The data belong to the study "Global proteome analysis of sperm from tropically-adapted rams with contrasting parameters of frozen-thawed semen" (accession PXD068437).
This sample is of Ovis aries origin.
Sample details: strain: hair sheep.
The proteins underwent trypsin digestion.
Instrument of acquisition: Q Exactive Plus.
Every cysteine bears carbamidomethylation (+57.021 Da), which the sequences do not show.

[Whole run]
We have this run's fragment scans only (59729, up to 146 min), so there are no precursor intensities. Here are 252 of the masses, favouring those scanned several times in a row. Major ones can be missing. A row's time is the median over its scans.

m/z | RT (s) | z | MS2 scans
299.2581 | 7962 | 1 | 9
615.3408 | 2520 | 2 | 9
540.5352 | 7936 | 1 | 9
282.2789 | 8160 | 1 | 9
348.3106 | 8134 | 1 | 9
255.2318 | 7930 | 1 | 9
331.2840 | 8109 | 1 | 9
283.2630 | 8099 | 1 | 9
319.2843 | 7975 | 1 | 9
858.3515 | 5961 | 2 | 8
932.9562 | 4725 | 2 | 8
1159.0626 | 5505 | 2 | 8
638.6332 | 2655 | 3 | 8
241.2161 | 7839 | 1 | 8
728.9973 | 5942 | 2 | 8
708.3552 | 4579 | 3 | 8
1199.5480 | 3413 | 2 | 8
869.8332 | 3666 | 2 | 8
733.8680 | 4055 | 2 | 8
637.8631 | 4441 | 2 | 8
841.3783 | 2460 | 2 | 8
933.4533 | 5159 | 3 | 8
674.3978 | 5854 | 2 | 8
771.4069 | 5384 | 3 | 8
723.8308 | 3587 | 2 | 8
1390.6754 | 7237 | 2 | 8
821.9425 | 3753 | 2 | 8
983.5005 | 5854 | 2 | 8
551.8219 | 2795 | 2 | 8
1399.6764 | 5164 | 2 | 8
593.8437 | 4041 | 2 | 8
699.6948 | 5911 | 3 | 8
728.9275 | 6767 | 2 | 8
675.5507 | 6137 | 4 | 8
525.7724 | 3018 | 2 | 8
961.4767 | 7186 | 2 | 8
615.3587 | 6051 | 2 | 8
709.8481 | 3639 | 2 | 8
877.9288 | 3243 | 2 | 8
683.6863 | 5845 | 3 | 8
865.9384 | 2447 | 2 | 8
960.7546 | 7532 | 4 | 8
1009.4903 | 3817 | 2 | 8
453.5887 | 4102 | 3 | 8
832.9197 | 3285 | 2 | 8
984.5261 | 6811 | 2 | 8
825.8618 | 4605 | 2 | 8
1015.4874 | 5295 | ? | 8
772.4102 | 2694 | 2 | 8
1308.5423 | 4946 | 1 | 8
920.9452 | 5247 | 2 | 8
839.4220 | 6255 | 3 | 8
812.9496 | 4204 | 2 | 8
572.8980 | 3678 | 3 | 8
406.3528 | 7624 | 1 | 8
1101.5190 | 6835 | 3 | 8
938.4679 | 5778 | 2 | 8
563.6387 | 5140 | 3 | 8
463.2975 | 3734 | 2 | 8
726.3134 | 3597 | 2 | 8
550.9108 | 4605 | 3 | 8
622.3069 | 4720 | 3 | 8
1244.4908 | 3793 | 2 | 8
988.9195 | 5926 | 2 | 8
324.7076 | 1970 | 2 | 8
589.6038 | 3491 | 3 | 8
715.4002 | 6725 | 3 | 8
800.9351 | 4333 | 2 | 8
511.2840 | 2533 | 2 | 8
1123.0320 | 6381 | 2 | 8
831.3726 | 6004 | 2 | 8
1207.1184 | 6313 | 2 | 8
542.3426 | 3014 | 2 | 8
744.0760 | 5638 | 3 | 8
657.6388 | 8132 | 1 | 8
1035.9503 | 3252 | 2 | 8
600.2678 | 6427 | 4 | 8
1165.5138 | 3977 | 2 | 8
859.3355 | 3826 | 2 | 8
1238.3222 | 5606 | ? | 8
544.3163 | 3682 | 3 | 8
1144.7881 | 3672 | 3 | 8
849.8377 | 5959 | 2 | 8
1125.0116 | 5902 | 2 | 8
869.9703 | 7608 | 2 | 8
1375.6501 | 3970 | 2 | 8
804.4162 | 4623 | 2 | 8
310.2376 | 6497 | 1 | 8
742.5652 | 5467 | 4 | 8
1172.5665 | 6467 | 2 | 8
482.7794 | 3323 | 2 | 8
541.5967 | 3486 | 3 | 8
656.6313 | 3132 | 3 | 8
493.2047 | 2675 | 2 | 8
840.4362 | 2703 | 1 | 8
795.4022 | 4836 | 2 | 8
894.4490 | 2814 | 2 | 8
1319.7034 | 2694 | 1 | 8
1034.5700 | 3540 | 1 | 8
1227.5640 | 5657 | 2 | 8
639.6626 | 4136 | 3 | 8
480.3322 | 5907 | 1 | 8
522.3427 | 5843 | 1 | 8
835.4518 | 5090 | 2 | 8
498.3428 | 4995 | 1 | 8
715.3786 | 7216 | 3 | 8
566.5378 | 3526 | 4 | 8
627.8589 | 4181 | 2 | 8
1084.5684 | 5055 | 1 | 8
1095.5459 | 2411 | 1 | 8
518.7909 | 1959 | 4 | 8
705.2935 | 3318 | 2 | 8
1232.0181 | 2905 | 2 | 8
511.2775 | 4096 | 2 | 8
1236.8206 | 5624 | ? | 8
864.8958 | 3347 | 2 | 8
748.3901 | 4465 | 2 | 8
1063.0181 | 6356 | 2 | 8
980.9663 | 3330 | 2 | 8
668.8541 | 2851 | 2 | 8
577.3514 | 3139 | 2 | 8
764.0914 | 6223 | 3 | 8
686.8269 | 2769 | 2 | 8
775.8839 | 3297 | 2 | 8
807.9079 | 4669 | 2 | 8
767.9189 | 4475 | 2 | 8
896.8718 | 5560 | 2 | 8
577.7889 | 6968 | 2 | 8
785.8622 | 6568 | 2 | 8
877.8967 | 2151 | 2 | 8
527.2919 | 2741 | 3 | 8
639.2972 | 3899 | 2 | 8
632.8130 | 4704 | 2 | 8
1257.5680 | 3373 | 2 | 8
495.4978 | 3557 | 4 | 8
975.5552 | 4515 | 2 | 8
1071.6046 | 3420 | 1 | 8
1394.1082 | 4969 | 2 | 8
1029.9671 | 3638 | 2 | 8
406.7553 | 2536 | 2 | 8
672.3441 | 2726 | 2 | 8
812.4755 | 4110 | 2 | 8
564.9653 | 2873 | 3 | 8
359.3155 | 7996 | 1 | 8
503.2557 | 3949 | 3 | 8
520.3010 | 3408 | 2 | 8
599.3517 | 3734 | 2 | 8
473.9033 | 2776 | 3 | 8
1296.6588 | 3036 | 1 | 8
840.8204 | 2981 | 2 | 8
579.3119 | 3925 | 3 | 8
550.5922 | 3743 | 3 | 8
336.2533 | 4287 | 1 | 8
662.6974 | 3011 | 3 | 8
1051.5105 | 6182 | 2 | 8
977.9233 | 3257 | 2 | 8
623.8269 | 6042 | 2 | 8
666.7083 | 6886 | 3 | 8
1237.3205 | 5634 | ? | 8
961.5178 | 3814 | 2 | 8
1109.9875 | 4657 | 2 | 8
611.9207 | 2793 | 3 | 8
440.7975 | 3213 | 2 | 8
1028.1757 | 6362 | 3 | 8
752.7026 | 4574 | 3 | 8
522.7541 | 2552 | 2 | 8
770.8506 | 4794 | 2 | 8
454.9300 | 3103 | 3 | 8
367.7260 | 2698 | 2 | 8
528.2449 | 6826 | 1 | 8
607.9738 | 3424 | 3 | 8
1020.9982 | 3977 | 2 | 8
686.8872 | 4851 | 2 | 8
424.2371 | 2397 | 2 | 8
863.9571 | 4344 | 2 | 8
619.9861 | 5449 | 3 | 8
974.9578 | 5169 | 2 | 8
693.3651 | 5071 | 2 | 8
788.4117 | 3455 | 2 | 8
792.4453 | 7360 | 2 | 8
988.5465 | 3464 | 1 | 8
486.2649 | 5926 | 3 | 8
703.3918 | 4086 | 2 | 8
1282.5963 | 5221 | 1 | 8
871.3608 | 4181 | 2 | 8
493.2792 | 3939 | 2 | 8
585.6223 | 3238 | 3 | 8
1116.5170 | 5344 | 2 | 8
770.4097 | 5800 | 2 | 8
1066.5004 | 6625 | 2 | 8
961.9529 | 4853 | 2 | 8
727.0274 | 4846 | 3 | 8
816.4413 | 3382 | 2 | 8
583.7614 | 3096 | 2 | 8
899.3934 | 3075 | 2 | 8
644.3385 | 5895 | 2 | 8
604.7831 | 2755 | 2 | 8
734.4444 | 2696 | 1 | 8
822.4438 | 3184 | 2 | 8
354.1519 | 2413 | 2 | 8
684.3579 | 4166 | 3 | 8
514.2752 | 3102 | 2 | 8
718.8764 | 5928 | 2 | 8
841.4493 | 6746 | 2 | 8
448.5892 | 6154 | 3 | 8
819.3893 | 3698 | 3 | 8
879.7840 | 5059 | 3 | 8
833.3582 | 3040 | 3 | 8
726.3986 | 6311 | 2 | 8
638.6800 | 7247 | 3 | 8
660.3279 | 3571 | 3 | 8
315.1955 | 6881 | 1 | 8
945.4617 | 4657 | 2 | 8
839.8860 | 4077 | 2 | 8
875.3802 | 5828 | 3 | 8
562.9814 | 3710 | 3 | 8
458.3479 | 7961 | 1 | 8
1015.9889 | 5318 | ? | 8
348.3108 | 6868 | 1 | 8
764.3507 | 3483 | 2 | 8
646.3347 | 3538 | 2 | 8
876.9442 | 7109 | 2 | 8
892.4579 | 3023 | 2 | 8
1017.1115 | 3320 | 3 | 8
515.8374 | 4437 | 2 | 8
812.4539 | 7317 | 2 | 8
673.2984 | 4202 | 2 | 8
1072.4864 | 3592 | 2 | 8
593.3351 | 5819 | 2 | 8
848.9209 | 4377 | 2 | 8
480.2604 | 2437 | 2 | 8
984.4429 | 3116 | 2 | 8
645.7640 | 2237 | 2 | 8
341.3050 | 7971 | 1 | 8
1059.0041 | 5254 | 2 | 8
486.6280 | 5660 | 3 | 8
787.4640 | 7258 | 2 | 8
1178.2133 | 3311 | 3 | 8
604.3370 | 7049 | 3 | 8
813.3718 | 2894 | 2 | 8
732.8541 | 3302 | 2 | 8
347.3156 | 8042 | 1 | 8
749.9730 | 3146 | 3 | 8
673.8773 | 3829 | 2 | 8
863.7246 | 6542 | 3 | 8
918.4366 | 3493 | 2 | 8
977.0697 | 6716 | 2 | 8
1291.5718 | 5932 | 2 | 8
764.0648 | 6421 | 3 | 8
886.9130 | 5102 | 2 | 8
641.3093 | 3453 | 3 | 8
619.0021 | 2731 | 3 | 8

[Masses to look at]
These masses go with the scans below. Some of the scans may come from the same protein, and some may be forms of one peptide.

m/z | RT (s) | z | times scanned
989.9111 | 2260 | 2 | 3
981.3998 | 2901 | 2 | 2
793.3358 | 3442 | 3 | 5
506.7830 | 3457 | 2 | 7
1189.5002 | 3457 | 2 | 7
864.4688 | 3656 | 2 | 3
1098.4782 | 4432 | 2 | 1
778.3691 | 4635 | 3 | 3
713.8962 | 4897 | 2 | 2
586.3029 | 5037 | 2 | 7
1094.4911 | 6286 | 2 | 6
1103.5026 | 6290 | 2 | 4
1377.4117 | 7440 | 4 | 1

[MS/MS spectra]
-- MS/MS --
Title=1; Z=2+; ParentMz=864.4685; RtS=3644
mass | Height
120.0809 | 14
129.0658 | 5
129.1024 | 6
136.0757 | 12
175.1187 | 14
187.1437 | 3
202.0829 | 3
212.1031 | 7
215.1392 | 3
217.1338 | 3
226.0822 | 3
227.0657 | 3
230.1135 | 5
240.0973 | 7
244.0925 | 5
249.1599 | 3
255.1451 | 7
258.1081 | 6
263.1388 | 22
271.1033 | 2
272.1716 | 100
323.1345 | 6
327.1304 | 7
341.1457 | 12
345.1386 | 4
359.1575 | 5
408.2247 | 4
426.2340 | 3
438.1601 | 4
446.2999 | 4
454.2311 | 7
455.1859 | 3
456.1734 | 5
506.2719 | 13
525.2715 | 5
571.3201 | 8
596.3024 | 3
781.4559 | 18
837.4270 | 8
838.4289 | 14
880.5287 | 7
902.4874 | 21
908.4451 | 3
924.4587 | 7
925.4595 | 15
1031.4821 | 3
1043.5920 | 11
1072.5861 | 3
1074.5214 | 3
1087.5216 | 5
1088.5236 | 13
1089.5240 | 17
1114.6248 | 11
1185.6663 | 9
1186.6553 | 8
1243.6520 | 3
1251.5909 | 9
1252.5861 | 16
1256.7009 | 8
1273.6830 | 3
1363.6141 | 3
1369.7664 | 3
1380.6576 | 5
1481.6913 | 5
What it could be:
* EQTLAAAYVPVVVDPR	very high, 99%
Assigned peaks:
ion	m/z
Imm-Y	136.0757
y(1)	175.1187
int. TL-CO	187.1437
int. TL	215.1392
a(2)	230.1135
b(2)-H2O	240.0973
y(2)-NH3	255.1451
b(2)	258.1081
int. YV	263.1388
y(2)	272.1716
b(3)-H2O	341.1457
b(3)	359.1575
b(4)-H2O	454.2311
b(5)-H2O	525.2715
b(6)-H2O	596.3024
y(7)	781.4559
y(8)	880.5287
y(9)	1043.5920
y(10)	1114.6248
y(11)	1185.6663
y(12)	1256.7009

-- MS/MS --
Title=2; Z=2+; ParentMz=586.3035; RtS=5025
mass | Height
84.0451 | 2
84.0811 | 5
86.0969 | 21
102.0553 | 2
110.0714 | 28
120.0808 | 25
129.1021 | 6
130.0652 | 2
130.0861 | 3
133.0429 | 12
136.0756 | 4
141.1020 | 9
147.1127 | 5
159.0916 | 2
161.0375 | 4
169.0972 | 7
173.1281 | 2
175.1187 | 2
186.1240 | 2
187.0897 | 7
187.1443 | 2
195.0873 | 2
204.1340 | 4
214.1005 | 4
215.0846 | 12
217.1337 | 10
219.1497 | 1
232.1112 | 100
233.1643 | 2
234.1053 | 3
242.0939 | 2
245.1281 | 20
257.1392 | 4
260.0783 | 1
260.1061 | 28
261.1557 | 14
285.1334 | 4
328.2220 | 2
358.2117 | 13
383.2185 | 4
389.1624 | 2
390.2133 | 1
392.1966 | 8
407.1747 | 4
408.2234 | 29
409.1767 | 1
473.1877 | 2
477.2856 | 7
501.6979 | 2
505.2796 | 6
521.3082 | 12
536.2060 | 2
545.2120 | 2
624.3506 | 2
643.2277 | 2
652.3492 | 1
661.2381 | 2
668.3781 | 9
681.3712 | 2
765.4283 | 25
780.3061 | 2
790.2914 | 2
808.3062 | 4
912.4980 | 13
What it could be: no reliable match

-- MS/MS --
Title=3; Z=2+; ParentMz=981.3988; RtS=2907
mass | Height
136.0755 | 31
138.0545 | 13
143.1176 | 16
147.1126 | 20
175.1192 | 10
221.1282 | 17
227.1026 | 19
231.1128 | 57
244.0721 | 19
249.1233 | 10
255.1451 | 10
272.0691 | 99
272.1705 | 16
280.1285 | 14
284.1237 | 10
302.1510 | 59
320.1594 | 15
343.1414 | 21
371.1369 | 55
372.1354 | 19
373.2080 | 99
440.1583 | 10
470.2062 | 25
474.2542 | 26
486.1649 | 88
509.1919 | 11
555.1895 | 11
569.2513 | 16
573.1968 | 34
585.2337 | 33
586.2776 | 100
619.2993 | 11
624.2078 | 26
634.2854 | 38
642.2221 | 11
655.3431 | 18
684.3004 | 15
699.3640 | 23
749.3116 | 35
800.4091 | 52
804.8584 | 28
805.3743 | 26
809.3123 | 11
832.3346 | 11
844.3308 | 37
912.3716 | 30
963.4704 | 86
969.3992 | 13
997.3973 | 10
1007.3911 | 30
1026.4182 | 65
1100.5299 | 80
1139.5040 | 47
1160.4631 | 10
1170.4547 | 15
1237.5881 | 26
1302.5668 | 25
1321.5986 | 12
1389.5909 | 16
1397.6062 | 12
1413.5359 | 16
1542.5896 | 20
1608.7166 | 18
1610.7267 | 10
What it could be:
* [Gln->pyro-Glu]-QCVDSSYLNYDCTPEK	very high, 99%
Assigned peaks:
ion	m/z
Imm-Y	136.0755
y(1)	147.1126
int. PE	227.1026
a(2)	244.0721
b(2)	272.0691
a(3)	343.1414
b(3)	371.1369
y(3)	373.2080
y(4)	474.2542
b(4)	486.1649
b(5)-H2O	555.1895
b(5)	573.1968
y(5)	634.2854
b(6)-H2O	642.2221
y(6)	749.3116
y(7)	912.3716
y(8)	1026.4182
y(9)	1139.5040
y(10)	1302.5668
y(11)	1389.5909
Further peaks fit a co-eluting peptide: FTAVEDQYYCVDCYK (2+), giving b(2) 249.1233, b(3) 320.1594, y(3) 470.2062, y(4) 585.2337, y(5) 684.3004, y(6) 844.3308, y(7) 1007.3911, y(8) 1170.4547, y(10) 1413.5359, y(11) 1542.5896

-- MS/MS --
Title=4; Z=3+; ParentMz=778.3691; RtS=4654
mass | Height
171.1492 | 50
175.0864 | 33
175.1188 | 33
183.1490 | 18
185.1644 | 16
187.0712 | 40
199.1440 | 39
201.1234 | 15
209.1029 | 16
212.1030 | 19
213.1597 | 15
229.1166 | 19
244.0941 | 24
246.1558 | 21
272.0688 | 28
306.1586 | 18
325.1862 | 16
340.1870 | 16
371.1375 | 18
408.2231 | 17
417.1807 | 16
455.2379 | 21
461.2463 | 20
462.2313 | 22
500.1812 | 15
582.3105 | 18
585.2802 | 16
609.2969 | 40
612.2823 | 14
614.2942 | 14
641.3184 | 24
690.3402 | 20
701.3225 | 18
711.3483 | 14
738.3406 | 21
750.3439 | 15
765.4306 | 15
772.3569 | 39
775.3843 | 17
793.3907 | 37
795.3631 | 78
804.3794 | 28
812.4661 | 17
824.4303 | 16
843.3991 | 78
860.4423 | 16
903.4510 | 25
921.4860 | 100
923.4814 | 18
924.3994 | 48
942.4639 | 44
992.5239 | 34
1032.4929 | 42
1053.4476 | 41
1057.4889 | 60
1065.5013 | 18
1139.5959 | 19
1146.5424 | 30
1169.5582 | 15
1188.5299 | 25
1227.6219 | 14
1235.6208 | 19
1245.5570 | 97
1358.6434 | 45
What it could be:
* QCVELFGEGSSFAPLECFKK	high, 90%
Assigned peaks:
ion	m/z
int. GEG	244.0941
b(2)-NH3	272.0688
int. PLE	340.1870
b(3)-NH3	371.1375
y(7)++	461.2463
b(4)-NH3	500.1812
y(4)	582.3105
b(5)-H2O	612.2823
y(5)	711.3483
int. PLECFK	775.3843
y(6)	824.4303
y(15)-H2O++	843.3991
y(7)	921.4860
y(8)	992.5239
y(9)	1139.5959
Further peaks fit a co-eluting peptide: AFVHWYVGEGMEEGEFSEAR (3+), giving y(1) 175.1188, y(2) 246.1558, b(4) 455.2379, y(4) 462.2313, y(5) 609.2969, b(5) 641.3184, y(6) 738.3406, y(7) 795.3631, b(6) 804.3794, b(7) 903.4510, y(8) 924.3994, y(9) 1053.4476, b(10) 1146.5424

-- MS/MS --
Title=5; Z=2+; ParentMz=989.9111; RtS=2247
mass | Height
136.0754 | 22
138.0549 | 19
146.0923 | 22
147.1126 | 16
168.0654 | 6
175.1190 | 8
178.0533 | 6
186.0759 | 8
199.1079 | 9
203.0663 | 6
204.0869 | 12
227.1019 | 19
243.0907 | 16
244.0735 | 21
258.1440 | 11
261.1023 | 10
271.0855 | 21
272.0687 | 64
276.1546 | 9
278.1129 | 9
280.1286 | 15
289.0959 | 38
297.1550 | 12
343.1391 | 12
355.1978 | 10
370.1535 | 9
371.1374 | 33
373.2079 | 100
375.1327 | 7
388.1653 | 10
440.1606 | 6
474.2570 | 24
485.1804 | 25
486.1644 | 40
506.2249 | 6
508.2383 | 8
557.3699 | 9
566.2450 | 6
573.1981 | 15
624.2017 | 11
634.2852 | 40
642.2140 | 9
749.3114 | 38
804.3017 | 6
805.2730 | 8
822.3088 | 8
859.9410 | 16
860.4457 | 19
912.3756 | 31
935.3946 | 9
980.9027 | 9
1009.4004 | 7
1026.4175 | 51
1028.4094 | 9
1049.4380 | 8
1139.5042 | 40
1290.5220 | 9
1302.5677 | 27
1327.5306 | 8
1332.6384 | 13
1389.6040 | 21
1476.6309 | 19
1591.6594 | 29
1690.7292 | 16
Against scan 3, the neutral mass is about 17.02 Da heavier. Recurring here: scan 3's y(4), y(5), y(6), y(7), y(8), y(9), y(10) and y(11). Moved by the same mass: scan 3's b(2) to 289.0959, b(3) to 388.1653.
What it could be:
* QCVDSSYLNYDCTPEK	very high, 99%
Assigned peaks:
ion	m/z
Imm-Y	136.0754
y(1)	147.1126
int. TP	199.1079
int. DS	203.0663
int. PE	227.1019
y(2)-H2O	258.1440
a(2)	261.1023
b(2)-H2O	271.0855
b(2)-NH3	272.0687
y(2)	276.1546
int. NY	278.1129
b(2)	289.0959
y(3)-H2O	355.1978
b(3)-H2O	370.1535
b(3)-NH3	371.1374
y(3)	373.2079
int. CVD	375.1327
b(3)	388.1653
y(4)	474.2570
b(4)-H2O	485.1804
b(4)-NH3	486.1644
int. LNYD	506.2249
b(5)-NH3	573.1981
y(5)	634.2852
y(6)	749.3114
b(7)-H2O	822.3088
y(7)	912.3756
b(8)-H2O	935.3946
precursor-H2O++	980.9027
y(8)-NH3	1009.4004
y(8)	1026.4175
b(9)-H2O	1049.4380
y(9)	1139.5042
y(10)	1302.5677
b(11)-H2O	1327.5306
y(11)	1389.6040
y(12)	1476.6309
y(13)	1591.6594
y(14)	1690.7292

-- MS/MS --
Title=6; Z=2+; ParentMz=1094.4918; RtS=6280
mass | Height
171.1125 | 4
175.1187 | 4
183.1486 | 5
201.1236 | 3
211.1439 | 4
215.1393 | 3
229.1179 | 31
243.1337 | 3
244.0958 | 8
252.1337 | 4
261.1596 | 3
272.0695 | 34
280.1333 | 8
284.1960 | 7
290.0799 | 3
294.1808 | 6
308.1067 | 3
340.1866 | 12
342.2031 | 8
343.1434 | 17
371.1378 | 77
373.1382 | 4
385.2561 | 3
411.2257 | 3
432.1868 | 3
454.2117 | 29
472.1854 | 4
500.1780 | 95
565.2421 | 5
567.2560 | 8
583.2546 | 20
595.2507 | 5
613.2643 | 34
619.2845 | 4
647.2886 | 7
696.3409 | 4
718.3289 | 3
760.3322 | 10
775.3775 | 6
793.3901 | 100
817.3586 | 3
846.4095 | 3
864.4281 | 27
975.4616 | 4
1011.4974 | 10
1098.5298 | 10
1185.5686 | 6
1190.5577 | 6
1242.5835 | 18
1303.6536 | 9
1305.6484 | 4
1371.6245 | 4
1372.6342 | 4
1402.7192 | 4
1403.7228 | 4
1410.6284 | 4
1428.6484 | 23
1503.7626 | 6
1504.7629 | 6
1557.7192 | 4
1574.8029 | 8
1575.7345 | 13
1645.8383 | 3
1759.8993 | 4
What it could be:
* [Gln->pyro-Glu]-QCVELFGEGSSFAPLECFK	very high, 99%
Assigned peaks:
ion	m/z
int. PL-CO	183.1486
int. VE-CO	201.1236
int. PL	211.1439
int. EL-CO	215.1393
int. VE	229.1179
int. EL	243.1337
int. LF	261.1596
b(2)	272.0695
int. EC	290.0799
y(2)	294.1808
int. CF	308.1067
int. PLE	340.1866
int. VEL	342.2031
a(3)	343.1434
b(3)	371.1378
int. APLE	411.2257
y(3)	454.2117
a(4)	472.1854
b(4)	500.1780
y(4)-H2O	565.2421
y(4)	583.2546
b(5)-H2O	595.2507
b(5)	613.2643
int. PLECF	647.2886
y(5)	696.3409
b(6)	760.3322
y(6)-H2O	775.3775
y(6)	793.3901
b(7)	817.3586
y(7)-H2O	846.4095
y(7)	864.4281
y(8)	1011.4974
y(9)	1098.5298
y(10)	1185.5686
y(11)	1242.5835
y(12)	1371.6245
y(12) 13C	1372.6342
y(13)-H2O	1410.6284
y(13)	1428.6484

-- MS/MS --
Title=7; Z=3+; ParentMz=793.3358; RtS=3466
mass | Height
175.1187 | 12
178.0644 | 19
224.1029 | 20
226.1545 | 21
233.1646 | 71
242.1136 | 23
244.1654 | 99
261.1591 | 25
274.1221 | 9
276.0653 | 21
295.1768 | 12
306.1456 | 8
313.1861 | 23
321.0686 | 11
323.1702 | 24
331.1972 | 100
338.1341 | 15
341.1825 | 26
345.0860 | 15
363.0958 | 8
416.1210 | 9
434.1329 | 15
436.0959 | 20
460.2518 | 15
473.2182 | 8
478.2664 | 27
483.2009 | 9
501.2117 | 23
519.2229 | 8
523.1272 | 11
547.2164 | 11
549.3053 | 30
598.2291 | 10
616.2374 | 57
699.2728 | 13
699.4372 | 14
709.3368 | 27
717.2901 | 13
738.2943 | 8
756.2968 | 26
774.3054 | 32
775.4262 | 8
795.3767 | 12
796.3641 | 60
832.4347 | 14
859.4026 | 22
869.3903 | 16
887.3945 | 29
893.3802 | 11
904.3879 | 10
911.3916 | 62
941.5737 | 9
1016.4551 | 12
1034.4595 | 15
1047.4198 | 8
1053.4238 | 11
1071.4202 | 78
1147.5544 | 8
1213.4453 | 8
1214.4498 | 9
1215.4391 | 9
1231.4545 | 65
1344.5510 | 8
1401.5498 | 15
What it could be:
* FLPGSVCDTGLCCDSCAFSPK	very high, 99%
Assigned peaks:
ion	m/z
int. PGS-H2O	224.1029
y(2)-H2O	226.1545
a(2)	233.1646
int. PGS	242.1136
y(2)	244.1654
b(2)	261.1591
int. LC	274.1221
int. CD	276.0653
int. AFS	306.1456
y(3)-H2O	313.1861
int. CC	321.0686
y(3)	331.1972
int. PGSV	341.1825
int. CDS-H2O	345.0860
int. CDS	363.0958
int. CDTG	434.1329
int. CCD	436.0959
y(4)-H2O	460.2518
y(4)	478.2664
int. PGSVC	501.2117
int. CCDS	523.1272
y(5)	549.3053
y(10)++	616.2374
y(6)	709.3368
y(7)	796.3641
y(8)-H2O	893.3802
y(8)	911.3916
b(10)-H2O	1016.4551
b(10)	1034.4595
y(9)-H2O	1053.4238
y(9)	1071.4202
b(11)	1147.5544
y(10)-H2O	1213.4453
y(10)-H2O 13C	1214.4498
y(10)	1231.4545
y(11)	1344.5510
y(12)	1401.5498

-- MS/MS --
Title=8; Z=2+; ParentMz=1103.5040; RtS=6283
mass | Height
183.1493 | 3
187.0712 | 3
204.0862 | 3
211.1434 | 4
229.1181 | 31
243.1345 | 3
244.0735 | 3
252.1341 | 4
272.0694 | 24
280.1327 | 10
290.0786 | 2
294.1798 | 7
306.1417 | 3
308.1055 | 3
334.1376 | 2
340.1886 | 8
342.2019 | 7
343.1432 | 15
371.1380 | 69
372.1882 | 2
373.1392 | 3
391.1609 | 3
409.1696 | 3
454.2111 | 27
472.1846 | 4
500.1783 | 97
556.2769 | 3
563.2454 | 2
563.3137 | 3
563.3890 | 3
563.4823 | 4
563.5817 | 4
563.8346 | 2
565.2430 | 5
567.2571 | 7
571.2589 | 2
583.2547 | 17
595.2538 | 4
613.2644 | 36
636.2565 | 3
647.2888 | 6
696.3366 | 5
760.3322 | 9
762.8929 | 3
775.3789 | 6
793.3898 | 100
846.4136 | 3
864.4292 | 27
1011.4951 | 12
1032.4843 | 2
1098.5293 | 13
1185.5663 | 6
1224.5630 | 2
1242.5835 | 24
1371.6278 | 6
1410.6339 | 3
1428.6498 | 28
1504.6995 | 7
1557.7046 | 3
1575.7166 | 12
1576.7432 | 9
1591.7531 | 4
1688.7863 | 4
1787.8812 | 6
What it could be:
* Q[Deamidated]CVELFGEGSSFAPLECFK	low, 50%
* QCVELFGEGSSFAPLECFK via the M+1 peak	low, 40%
Assigned peaks, taking the likeliest candidate:
ion	m/z
int. PL-CO	183.1493
int. GE	187.0712
int. PL	211.1434
int. VE	229.1181
int. EL	243.1345
b(2)-H2O	272.0694
b(2)	290.0786
y(2)	294.1798
int. CF	308.1055
int. FGE	334.1376
int. PLE	340.1886
int. VEL	342.2019
b(3)-H2O	371.1380
int. FGEG	391.1609
y(3)	454.2111
b(4)-H2O	500.1783
y(4)-H2O	565.2430
y(4)	583.2547
b(5)-H2O	613.2644
int. PLECF	647.2888
y(5)	696.3366
b(6)-H2O	760.3322
y(6)-H2O	775.3789
y(6)	793.3898
y(7)-H2O	846.4136
y(7)	864.4292
y(8)	1011.4951
y(9)	1098.5293
y(10)	1185.5663
y(11)-H2O	1224.5630
y(11)	1242.5835
y(12)	1371.6278
y(13)-H2O	1410.6339
y(13)	1428.6498
y(14)-H2O	1557.7046
y(14)	1575.7166
y(15)	1688.7863

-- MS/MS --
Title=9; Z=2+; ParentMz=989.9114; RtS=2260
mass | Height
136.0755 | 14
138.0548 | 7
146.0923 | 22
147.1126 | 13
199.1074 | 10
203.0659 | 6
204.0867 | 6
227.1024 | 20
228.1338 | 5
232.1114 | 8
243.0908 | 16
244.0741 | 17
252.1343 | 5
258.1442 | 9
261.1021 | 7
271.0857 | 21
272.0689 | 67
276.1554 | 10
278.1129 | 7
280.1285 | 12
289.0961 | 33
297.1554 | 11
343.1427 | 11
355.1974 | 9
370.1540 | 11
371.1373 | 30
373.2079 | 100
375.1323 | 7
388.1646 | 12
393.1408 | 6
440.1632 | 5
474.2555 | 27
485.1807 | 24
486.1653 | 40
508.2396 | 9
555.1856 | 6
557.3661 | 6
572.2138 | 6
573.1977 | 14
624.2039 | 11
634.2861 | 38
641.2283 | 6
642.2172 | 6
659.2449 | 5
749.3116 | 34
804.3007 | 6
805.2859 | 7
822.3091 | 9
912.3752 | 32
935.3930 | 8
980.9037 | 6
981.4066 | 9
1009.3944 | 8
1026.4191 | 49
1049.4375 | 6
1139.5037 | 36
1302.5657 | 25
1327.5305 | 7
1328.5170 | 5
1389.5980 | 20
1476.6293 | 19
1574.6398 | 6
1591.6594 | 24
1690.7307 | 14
The same precursor as scan 5 and at about the same time. Shared peaks include that scan's y(7), y(8), y(9), y(10), y(11), y(12), y(13) and y(14).
What it could be:
* QCVDSSYLNYDCTPEK	very high, 99%
Assigned peaks:
ion	m/z
Imm-Y	136.0755
y(1)	147.1126
int. TP	199.1074
int. DS	203.0659
int. PE	227.1024
int. LN	228.1338
y(2)-H2O	258.1442
a(2)	261.1021
b(2)-H2O	271.0857
b(2)-NH3	272.0689
y(2)	276.1554
int. NY	278.1129
b(2)	289.0961
y(3)-H2O	355.1974
b(3)-H2O	370.1540
b(3)-NH3	371.1373
y(3)	373.2079
int. CVD	375.1323
b(3)	388.1646
int. NYD	393.1408
y(4)	474.2555
b(4)-H2O	485.1807
b(4)-NH3	486.1653
b(5)-H2O	572.2138
b(5)-NH3	573.1977
y(5)	634.2861
b(6)-H2O	659.2449
y(6)	749.3116
b(7)-H2O	822.3091
y(7)	912.3752
b(8)-H2O	935.3930
precursor-H2O++	980.9037
precursor-NH3++	981.4066
y(8)-NH3	1009.3944
y(8)	1026.4191
b(9)-H2O	1049.4375
y(9)	1139.5037
y(10)	1302.5657
b(11)-H2O	1327.5305
b(11)-NH3	1328.5170
y(11)	1389.5980
y(12)	1476.6293
y(13)-NH3	1574.6398
y(13)	1591.6594
y(14)	1690.7307

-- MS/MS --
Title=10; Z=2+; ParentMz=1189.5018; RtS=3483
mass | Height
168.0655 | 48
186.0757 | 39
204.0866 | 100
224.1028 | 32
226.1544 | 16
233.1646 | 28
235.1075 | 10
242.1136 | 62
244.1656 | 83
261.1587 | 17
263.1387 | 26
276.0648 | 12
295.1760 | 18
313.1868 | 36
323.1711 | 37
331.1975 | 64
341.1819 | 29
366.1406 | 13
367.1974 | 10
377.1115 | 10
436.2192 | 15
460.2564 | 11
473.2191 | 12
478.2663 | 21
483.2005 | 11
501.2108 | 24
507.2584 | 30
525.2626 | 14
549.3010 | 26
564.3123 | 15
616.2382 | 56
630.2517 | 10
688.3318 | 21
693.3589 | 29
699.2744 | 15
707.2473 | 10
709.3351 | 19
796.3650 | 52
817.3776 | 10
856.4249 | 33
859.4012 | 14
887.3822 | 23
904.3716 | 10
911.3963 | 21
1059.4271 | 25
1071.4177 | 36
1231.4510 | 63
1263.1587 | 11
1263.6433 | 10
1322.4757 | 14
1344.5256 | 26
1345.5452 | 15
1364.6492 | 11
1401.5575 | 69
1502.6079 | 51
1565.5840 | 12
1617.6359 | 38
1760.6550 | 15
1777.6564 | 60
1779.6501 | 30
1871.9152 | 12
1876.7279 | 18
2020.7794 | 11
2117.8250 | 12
Same neutral mass as scan 7, in a different charge state and at about the same time. The peaks in common include scan 7's y(6), y(7), y(8), y(9), y(10), y(10)++, y(11) and y(12).
What it could be:
* FLPGSVCDTGLCCDSCAFSPK	very high, 99%
Assigned peaks:
ion	m/z
int. PGS-H2O	224.1028
y(2)-H2O	226.1544
a(2)	233.1646
int. FS	235.1075
int. PGS	242.1136
y(2)	244.1656
b(2)	261.1587
int. CD	276.0648
y(3)-H2O	313.1868
y(3)	331.1975
int. PGSV	341.1819
int. CDT	377.1115
y(4)-H2O	460.2564
y(4)	478.2663
int. PGSVC	501.2108
y(5)	549.3010
y(10)++	616.2382
y(6)	709.3351
y(7)	796.3650
y(8)	911.3963
y(19)++	1059.4271
y(9)	1071.4177
y(10)	1231.4510
y(11)	1344.5256
y(12)	1401.5575
y(13)	1502.6079
y(14)	1617.6359
y(15)-NH3	1760.6550
y(15)	1777.6564
y(16)	1876.7279
y(18)	2020.7794
y(19)	2117.8250

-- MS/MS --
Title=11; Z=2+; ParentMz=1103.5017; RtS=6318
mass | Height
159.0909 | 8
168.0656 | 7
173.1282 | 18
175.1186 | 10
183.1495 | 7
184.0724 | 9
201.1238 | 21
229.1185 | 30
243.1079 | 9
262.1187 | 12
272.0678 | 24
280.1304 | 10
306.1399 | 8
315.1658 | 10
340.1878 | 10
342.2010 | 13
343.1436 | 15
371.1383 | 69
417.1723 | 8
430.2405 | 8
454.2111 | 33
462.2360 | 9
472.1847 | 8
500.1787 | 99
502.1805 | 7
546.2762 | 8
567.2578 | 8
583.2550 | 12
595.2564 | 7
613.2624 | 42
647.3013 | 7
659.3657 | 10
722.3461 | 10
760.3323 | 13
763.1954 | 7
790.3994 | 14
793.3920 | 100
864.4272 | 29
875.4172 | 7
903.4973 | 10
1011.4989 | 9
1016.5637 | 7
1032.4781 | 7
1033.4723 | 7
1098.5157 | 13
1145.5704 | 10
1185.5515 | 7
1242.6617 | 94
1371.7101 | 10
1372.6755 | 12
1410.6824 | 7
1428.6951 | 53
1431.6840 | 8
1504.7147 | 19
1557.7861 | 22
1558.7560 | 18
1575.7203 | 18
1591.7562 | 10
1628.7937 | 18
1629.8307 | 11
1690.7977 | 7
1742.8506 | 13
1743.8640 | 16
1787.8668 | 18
What it could be:
* QCVELFGEGSSFAPLECFK via the M+1 peak	low, 50%
* Q[Deamidated]CVELFGEGSSFAPLECFK	low, 40%
Assigned peaks, taking the likeliest candidate:
ion	m/z
int. VE-CO	201.1238
int. VE	229.1185
b(2)-NH3	272.0678
int. PLE	340.1878
int. VEL	342.2010
b(3)-NH3	371.1383
y(3)	454.2111
b(4)-NH3	500.1787
y(4)	583.2550
b(5)-NH3	613.2624
b(6)-NH3	760.3323
y(6)	793.3920
y(7)	864.4272
y(8)	1011.4989
y(9)	1098.5157
y(10)	1185.5515
y(14)	1575.7203

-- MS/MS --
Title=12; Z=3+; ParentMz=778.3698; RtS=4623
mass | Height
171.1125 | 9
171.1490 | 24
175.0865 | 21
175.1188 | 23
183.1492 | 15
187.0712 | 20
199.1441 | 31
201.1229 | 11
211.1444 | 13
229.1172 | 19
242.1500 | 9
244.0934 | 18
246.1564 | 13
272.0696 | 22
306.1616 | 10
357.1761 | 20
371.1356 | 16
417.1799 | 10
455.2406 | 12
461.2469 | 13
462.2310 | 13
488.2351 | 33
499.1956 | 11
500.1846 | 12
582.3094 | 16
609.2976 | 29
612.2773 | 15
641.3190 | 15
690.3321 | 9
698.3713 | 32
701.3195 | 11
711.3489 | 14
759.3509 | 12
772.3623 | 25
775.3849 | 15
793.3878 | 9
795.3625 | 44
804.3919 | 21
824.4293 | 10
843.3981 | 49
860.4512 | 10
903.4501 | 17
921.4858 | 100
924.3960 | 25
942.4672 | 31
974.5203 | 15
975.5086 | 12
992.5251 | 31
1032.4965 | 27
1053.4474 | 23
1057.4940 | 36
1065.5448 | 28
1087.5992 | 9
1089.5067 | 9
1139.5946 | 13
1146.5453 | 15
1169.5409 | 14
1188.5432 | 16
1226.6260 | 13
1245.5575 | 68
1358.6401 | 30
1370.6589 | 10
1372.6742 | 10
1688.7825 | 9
Same precursor as scan 4. The peaks in common include scan 4's y(4), y(5), y(6), y(7), y(7)++, y(8) and y(9).
What it could be:
* QCVELFGEGSSFAPLECFKK	high, 90%
Assigned peaks:
ion	m/z
int. GEG	244.0934
b(2)-NH3	272.0696
b(3)-NH3	371.1356
y(7)++	461.2469
b(4)-H2O	499.1956
b(4)-NH3	500.1846
y(4)	582.3094
b(5)-H2O	612.2773
y(5)	711.3489
b(6)-H2O	759.3509
precursor-H2O+++	772.3623
int. PLECFK	775.3849
y(6)	824.4293
y(15)-H2O++	843.3981
y(7)	921.4858
y(8)-H2O	974.5203
y(8)	992.5251
y(9)	1139.5946
y(10)	1226.6260
Further peaks fit a co-eluting peptide: LDQLIYIPLPDEK (2+), giving b(2) 229.1172, b(3) 357.1761, y(4) 488.2351, y(6) 698.3713, y(9) 1087.5992

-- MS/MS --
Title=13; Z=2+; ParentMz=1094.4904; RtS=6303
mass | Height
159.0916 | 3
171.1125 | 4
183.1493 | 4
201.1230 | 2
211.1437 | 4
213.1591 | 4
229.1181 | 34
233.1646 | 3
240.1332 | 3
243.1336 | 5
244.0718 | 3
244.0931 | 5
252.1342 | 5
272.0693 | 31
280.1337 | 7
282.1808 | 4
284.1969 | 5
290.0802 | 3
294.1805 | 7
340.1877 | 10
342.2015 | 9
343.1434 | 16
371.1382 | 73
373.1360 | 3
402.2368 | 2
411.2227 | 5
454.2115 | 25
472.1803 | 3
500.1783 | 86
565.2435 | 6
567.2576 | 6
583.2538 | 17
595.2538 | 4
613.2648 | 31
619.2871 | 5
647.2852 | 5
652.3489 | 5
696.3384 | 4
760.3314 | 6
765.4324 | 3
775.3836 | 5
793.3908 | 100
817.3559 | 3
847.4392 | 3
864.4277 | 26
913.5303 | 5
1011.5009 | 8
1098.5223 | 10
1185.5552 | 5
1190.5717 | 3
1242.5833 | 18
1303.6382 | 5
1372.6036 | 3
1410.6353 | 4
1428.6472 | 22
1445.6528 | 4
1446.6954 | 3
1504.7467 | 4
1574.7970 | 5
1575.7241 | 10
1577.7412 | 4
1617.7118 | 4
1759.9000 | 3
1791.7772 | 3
Same precursor as scan 6 and at about the same time. Recurring here: that scan's y(5), y(6), y(7), y(8), y(9), y(10), y(11) and y(13).
What it could be:
* [Gln->pyro-Glu]-QCVELFGEGSSFAPLECFK	very high, 99%
Assigned peaks:
ion	m/z
int. PL-CO	183.1493
int. VE-CO	201.1230
int. PL	211.1437
int. VE	229.1181
int. EL	243.1336
a(2)	244.0718
int. GEG	244.0931
b(2)	272.0693
int. APL	282.1808
int. EC	290.0802
y(2)	294.1805
int. PLE	340.1877
int. VEL	342.2015
a(3)	343.1434
b(3)	371.1382
int. APLE	411.2227
y(3)	454.2115
b(4)	500.1783
y(4)-H2O	565.2435
y(4)	583.2538
b(5)-H2O	595.2538
b(5)	613.2648
int. PLECF	647.2852
y(5)	696.3384
b(6)	760.3314
y(6)-H2O	775.3836
y(6)	793.3908
b(7)	817.3559
y(7)	864.4277
y(8)	1011.5009
y(9)	1098.5223
y(10)	1185.5552
y(11)	1242.5833
y(13)-H2O	1410.6353
y(13)	1428.6472
y(14)	1575.7241

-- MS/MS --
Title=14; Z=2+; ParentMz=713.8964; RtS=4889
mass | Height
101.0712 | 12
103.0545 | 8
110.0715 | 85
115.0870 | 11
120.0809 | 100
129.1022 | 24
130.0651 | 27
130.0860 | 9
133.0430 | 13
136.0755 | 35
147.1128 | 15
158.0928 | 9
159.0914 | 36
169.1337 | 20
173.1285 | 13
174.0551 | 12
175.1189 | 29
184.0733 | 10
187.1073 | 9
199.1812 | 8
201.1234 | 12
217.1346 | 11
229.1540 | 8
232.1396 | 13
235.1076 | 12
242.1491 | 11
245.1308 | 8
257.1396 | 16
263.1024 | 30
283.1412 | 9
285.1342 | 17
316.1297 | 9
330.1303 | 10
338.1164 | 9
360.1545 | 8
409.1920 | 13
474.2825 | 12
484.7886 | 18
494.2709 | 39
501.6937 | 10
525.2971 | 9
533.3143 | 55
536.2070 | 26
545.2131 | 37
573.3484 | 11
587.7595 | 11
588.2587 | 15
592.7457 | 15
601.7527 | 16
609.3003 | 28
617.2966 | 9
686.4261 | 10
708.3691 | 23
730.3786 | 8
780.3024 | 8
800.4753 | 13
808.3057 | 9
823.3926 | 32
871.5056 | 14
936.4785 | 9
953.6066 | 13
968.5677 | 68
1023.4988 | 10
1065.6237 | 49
What it could be:
* FDVPPANLVLWR	very high, 99%
Assigned peaks:
ion	m/z
Imm-F	120.0809
y(1)-NH3	158.0928
Imm-W	159.0914
y(1)	175.1189
a(2)	235.1076
b(2)	263.1024
int. PAN	283.1412
y(3)	474.2825
y(8)++	484.7886
y(9)++	533.3143
y(4)	573.3484
b(6)-H2O	609.3003
y(5)	686.4261
y(6)	800.4753
y(7)	871.5056
b(9)-NH3	936.4785
y(8)	968.5677
y(9)	1065.6237

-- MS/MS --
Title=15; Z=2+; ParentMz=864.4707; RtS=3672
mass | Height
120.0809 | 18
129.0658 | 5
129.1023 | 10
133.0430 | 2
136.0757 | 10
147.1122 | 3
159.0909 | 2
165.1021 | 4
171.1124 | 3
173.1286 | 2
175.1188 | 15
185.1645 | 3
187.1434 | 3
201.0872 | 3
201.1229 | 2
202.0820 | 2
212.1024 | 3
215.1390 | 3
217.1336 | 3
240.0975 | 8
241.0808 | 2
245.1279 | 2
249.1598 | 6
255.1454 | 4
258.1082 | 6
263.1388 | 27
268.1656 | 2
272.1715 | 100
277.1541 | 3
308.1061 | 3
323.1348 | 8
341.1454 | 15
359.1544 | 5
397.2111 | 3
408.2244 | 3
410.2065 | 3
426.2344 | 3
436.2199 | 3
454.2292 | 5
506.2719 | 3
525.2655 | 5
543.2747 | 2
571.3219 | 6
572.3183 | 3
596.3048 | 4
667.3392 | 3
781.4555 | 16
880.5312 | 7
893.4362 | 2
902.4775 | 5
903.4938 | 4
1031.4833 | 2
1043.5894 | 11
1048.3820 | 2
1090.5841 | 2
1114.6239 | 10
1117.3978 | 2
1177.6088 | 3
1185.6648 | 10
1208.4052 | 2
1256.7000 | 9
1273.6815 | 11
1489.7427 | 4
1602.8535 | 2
Same precursor as scan 1 and at about the same time. Recurring here: scan 1's y(1), y(2), y(7), y(8), y(9), y(10), y(11) and y(12).
What it could be:
* EQTLAAAYVPVVVDPR	very high, 99%
Assigned peaks:
ion	m/z
Imm-Y	136.0757
y(1)	175.1188
int. TL-CO	187.1434
int. TL	215.1390
b(2)-H2O	240.0975
b(2)-NH3	241.0808
y(2)-NH3	255.1454
b(2)	258.1082
int. YV	263.1388
y(2)	272.1715
b(3)-H2O	341.1454
b(3)	359.1544
b(4)-H2O	454.2292
b(5)-H2O	525.2655
b(5)	543.2747
b(6)-H2O	596.3048
b(7)-H2O	667.3392
y(7)	781.4555
y(8)	880.5312
y(9)	1043.5894
y(10)	1114.6239
y(11)	1185.6648
y(12)	1256.7000

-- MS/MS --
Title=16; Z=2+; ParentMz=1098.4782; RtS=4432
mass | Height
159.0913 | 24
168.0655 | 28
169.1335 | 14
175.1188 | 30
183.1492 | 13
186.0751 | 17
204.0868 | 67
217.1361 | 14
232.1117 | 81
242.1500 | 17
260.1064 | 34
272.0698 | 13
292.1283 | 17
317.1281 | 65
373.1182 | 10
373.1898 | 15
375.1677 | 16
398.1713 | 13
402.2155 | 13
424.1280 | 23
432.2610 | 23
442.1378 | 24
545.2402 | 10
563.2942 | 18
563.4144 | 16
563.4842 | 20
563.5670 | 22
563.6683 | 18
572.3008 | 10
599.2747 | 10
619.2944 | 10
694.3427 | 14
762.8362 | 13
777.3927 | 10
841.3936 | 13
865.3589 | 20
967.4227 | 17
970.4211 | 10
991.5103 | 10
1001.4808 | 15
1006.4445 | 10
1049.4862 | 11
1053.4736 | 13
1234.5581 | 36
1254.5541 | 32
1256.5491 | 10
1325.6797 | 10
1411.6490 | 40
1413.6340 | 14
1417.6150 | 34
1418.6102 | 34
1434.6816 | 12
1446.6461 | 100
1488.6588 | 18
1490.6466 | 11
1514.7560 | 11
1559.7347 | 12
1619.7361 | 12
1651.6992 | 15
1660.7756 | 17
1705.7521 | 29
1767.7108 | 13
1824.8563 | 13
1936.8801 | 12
What it could be:
* CVGLDYAYGTEGSEMMWVK	very high, 99%
Assigned peaks:
ion	m/z
Imm-W	159.0913
a(2)	232.1117
b(2)	260.1064
int. AYG	292.1283
b(3)	317.1281
int. YAY	398.1713
y(3)	432.2610
b(5)	545.2402
y(4)	563.2942
y(10)++	599.2747
y(5)	694.3427
y(11)	1254.5541
y(12)	1417.6150
y(12) 13C	1418.6102
y(13)	1488.6588
y(14)	1651.6992

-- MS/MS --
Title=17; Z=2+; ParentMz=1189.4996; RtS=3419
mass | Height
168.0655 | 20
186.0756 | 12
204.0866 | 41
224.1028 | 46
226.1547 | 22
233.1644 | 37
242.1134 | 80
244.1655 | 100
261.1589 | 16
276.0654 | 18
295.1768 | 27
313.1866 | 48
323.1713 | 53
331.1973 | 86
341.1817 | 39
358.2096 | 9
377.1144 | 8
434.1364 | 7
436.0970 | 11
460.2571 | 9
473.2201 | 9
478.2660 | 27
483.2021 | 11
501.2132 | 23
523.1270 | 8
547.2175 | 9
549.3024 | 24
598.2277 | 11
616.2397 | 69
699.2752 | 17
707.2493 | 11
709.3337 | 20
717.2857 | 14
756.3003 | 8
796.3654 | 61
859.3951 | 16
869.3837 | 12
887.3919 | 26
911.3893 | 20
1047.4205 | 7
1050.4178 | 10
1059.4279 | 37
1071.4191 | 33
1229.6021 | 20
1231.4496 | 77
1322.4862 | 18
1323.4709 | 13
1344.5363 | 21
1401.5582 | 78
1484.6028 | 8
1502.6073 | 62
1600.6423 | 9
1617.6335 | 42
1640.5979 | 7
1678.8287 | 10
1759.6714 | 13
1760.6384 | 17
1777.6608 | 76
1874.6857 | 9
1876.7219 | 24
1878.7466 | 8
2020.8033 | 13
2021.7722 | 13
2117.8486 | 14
The same neutral mass as scan 7, in a different charge state. Recurring here: that scan's y(5), y(6), y(7), y(8), y(9), y(10), y(11) and y(12).
What it could be:
* FLPGSVCDTGLCCDSCAFSPK	very high, 99%
Assigned peaks:
ion	m/z
int. PGS-H2O	224.1028
y(2)-H2O	226.1547
a(2)	233.1644
int. PGS	242.1134
y(2)	244.1655
b(2)	261.1589
int. CD	276.0654
y(3)-H2O	313.1866
y(3)	331.1973
int. PGSV	341.1817
b(3)	358.2096
int. CDT	377.1144
int. CDTG	434.1364
int. CCD	436.0970
y(4)-H2O	460.2571
y(4)	478.2660
int. PGSVC	501.2132
int. CCDS	523.1270
y(5)	549.3024
int. PGSVCD	616.2397
y(6)	709.3337
y(7)	796.3654
y(8)	911.3893
y(19)-H2O++	1050.4178
y(19)++	1059.4279
y(9)	1071.4191
y(10)	1231.4496
y(11)	1344.5363
y(12)	1401.5582
y(13)-H2O	1484.6028
y(13)	1502.6073
y(14)	1617.6335
y(15)-NH3	1760.6384
y(15)	1777.6608
y(16)	1876.7219
y(18)	2020.8033
y(19)	2117.8486

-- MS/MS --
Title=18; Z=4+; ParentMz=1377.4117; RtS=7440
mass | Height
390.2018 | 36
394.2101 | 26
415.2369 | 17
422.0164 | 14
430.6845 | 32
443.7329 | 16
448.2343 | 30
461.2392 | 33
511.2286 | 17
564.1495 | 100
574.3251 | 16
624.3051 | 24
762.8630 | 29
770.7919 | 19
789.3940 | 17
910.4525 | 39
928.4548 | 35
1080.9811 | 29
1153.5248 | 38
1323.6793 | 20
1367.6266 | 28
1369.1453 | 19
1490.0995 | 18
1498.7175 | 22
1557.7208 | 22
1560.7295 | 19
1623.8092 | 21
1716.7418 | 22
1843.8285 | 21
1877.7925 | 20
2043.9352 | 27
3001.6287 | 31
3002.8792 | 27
What it could be: not identified

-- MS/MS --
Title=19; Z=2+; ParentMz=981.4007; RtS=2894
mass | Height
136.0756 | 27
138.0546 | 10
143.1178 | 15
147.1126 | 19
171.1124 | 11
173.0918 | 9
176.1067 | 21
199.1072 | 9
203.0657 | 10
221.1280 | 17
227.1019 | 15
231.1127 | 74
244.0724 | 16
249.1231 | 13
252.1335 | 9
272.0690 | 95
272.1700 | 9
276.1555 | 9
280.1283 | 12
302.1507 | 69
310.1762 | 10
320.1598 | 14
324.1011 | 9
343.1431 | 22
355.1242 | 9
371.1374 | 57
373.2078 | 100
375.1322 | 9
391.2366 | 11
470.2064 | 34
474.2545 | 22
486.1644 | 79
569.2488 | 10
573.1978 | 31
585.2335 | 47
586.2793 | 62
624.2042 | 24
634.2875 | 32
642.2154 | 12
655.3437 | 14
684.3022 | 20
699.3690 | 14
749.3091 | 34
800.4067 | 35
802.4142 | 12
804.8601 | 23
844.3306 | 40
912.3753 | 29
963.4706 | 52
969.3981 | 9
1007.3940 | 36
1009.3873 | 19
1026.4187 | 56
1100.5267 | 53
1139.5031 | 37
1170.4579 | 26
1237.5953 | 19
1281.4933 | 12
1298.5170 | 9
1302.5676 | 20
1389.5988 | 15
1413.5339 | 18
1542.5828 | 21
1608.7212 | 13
Same precursor as scan 3 and at about the same time. The peaks in common include scan 3's y(4), y(5), y(6), y(7), y(8), y(9), y(10) and y(11).
What it could be:
* [Gln->pyro-Glu]-QCVDSSYLNYDCTPEK	very high, 99%
Assigned peaks:
ion	m/z
Imm-Y	136.0756
y(1)	147.1126
int. TP-CO	171.1124
int. TP	199.1072
int. DS	203.0657
int. PE	227.1019
a(2)	244.0724
b(2)	272.0690
y(2)	276.1555
a(3)	343.1431
b(3)	371.1374
y(3)	373.2078
int. CVD	375.1322
y(4)	474.2545
b(4)	486.1644
b(5)	573.1978
y(5)	634.2875
b(6)-H2O	642.2154
y(6)	749.3091
y(7)	912.3753
y(8)-NH3	1009.3873
y(8)	1026.4187
y(9)	1139.5031
y(10)	1302.5676
y(11)	1389.5988
Further peaks fit a co-eluting peptide: FTAVEDQYYCVDCYK (2+), giving b(2) 249.1231, y(2) 310.1762, b(3) 320.1598, y(3) 470.2064, y(4) 585.2335, y(5) 684.3022, y(6) 844.3306, y(7) 1007.3940, y(8) 1170.4579, y(9) 1298.5170, y(11) 1542.5828

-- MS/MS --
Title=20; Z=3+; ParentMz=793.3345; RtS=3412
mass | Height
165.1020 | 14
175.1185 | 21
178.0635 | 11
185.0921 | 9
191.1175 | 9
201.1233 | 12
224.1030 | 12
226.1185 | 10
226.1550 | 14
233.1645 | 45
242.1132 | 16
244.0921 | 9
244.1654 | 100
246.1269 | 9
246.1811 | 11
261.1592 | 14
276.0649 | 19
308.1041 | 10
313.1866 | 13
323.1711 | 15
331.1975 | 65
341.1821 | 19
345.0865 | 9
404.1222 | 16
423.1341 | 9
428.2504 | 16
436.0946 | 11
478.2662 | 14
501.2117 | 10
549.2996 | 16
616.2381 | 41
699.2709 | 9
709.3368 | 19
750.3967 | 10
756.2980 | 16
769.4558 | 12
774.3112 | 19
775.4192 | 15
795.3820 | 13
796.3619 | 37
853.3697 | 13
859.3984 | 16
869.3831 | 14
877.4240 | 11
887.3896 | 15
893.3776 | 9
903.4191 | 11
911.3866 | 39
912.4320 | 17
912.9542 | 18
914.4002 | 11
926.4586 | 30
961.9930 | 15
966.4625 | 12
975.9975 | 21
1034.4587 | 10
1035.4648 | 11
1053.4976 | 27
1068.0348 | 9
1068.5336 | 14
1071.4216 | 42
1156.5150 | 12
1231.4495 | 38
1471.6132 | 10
Same neutral mass as scan 17, at another charge and at about the same time. The peaks in common include scan 17's y(3), y(4), y(5), y(6), y(7), y(8), y(9) and y(10).
What it could be:
* FLPGSVCDTGLCCDSCAFSPK	very high, 99%
Assigned peaks:
ion	m/z
int. SP	185.0921
int. PGS-H2O	224.1030
y(2)-H2O	226.1550
a(2)	233.1645
int. PGS	242.1132
y(2)	244.1654
b(2)	261.1592
int. CD	276.0649
y(3)-H2O	313.1866
y(3)	331.1975
int. PGSV	341.1821
int. CCD	436.0946
y(4)	478.2662
int. PGSVC	501.2117
y(5)	549.2996
y(10)++	616.2381
y(6)	709.3368
y(7)	796.3619
y(8)-H2O	893.3776
y(8)	911.3866
b(10)	1034.4587
b(10) 13C	1035.4648
y(9)	1071.4216
y(10)	1231.4495

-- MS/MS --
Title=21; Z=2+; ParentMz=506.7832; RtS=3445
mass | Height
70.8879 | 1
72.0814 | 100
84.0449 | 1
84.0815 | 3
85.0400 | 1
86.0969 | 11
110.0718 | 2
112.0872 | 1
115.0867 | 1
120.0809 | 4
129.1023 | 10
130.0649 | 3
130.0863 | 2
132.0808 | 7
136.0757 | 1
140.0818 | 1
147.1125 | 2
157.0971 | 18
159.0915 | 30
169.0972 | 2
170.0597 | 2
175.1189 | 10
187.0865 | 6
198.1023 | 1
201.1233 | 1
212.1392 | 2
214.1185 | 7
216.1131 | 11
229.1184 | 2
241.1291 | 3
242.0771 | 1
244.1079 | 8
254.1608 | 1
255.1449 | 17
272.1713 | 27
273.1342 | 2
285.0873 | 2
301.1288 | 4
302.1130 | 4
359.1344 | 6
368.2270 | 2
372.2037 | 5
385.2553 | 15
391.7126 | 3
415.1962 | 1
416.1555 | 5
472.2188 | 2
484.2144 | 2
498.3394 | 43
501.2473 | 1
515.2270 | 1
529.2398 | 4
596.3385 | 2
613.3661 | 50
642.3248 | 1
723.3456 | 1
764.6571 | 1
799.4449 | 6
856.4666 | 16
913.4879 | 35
What it could be: unidentified

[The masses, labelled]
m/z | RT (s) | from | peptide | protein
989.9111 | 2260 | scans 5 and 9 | QCVDSSYLNYDCTPEK | Disintegrin and metalloproteinase domain-containing protein 2 (A0A835ZS50)
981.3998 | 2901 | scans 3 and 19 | [Gln->pyro-Glu]-QCVDSSYLNYDCTPEK | Disintegrin and metalloproteinase domain-containing protein 2 (A0A835ZS50)
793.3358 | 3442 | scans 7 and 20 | FLPGSVCDTGLCCDSCAFSPK | Disintegrin and metalloproteinase domain-containing protein 2 (A0A835ZS50)
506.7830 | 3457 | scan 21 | unassigned | -
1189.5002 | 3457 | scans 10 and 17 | FLPGSVCDTGLCCDSCAFSPK | Disintegrin and metalloproteinase domain-containing protein 2 (A0A835ZS50)
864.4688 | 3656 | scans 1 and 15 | EQTLAAAYVPVVVDPR | Uncharacterized protein (A0AC11CXP2)
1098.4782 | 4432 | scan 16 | CVGLDYAYGTEGSEMMWVK | Disintegrin and metalloproteinase domain-containing protein 2 (A0A835ZS50)
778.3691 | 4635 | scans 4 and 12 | QCVELFGEGSSFAPLECFKK | Disintegrin and metalloproteinase domain-containing protein 2 (A0A835ZS50)
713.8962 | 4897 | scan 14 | FDVPPANLVLWR | Uncharacterized protein (A0AC11CXP2)
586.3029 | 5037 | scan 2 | unassigned | -
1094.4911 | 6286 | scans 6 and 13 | [Gln->pyro-Glu]-QCVELFGEGSSFAPLECFK | Disintegrin and metalloproteinase domain-containing protein 2 (A0A835ZS50)
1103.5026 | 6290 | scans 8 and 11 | Q[Deamidated]CVELFGEGSSFAPLECFK (uncertain) | Disintegrin and metalloproteinase domain-containing protein 2 (A0A835ZS50)
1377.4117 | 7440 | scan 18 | unassigned | -

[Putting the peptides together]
- Scans 1, 14 and 15: 2 peptides of Uncharacterized protein (A0AC11CXP2). These scans cover residues 228-243 and 289-300 of its 301 residues.
- Scans 3, 4, 5, 6, 7, 8, 9, 10, 11, 12, 13, 16, 17, 19 and 20: 5 peptides of Disintegrin and metalloproteinase domain-containing protein 2 (JEQ12_013260, A0A835ZS50). These scans cover residues 420-440, 494-513, 571-589 and 604-619 of its 836 residues.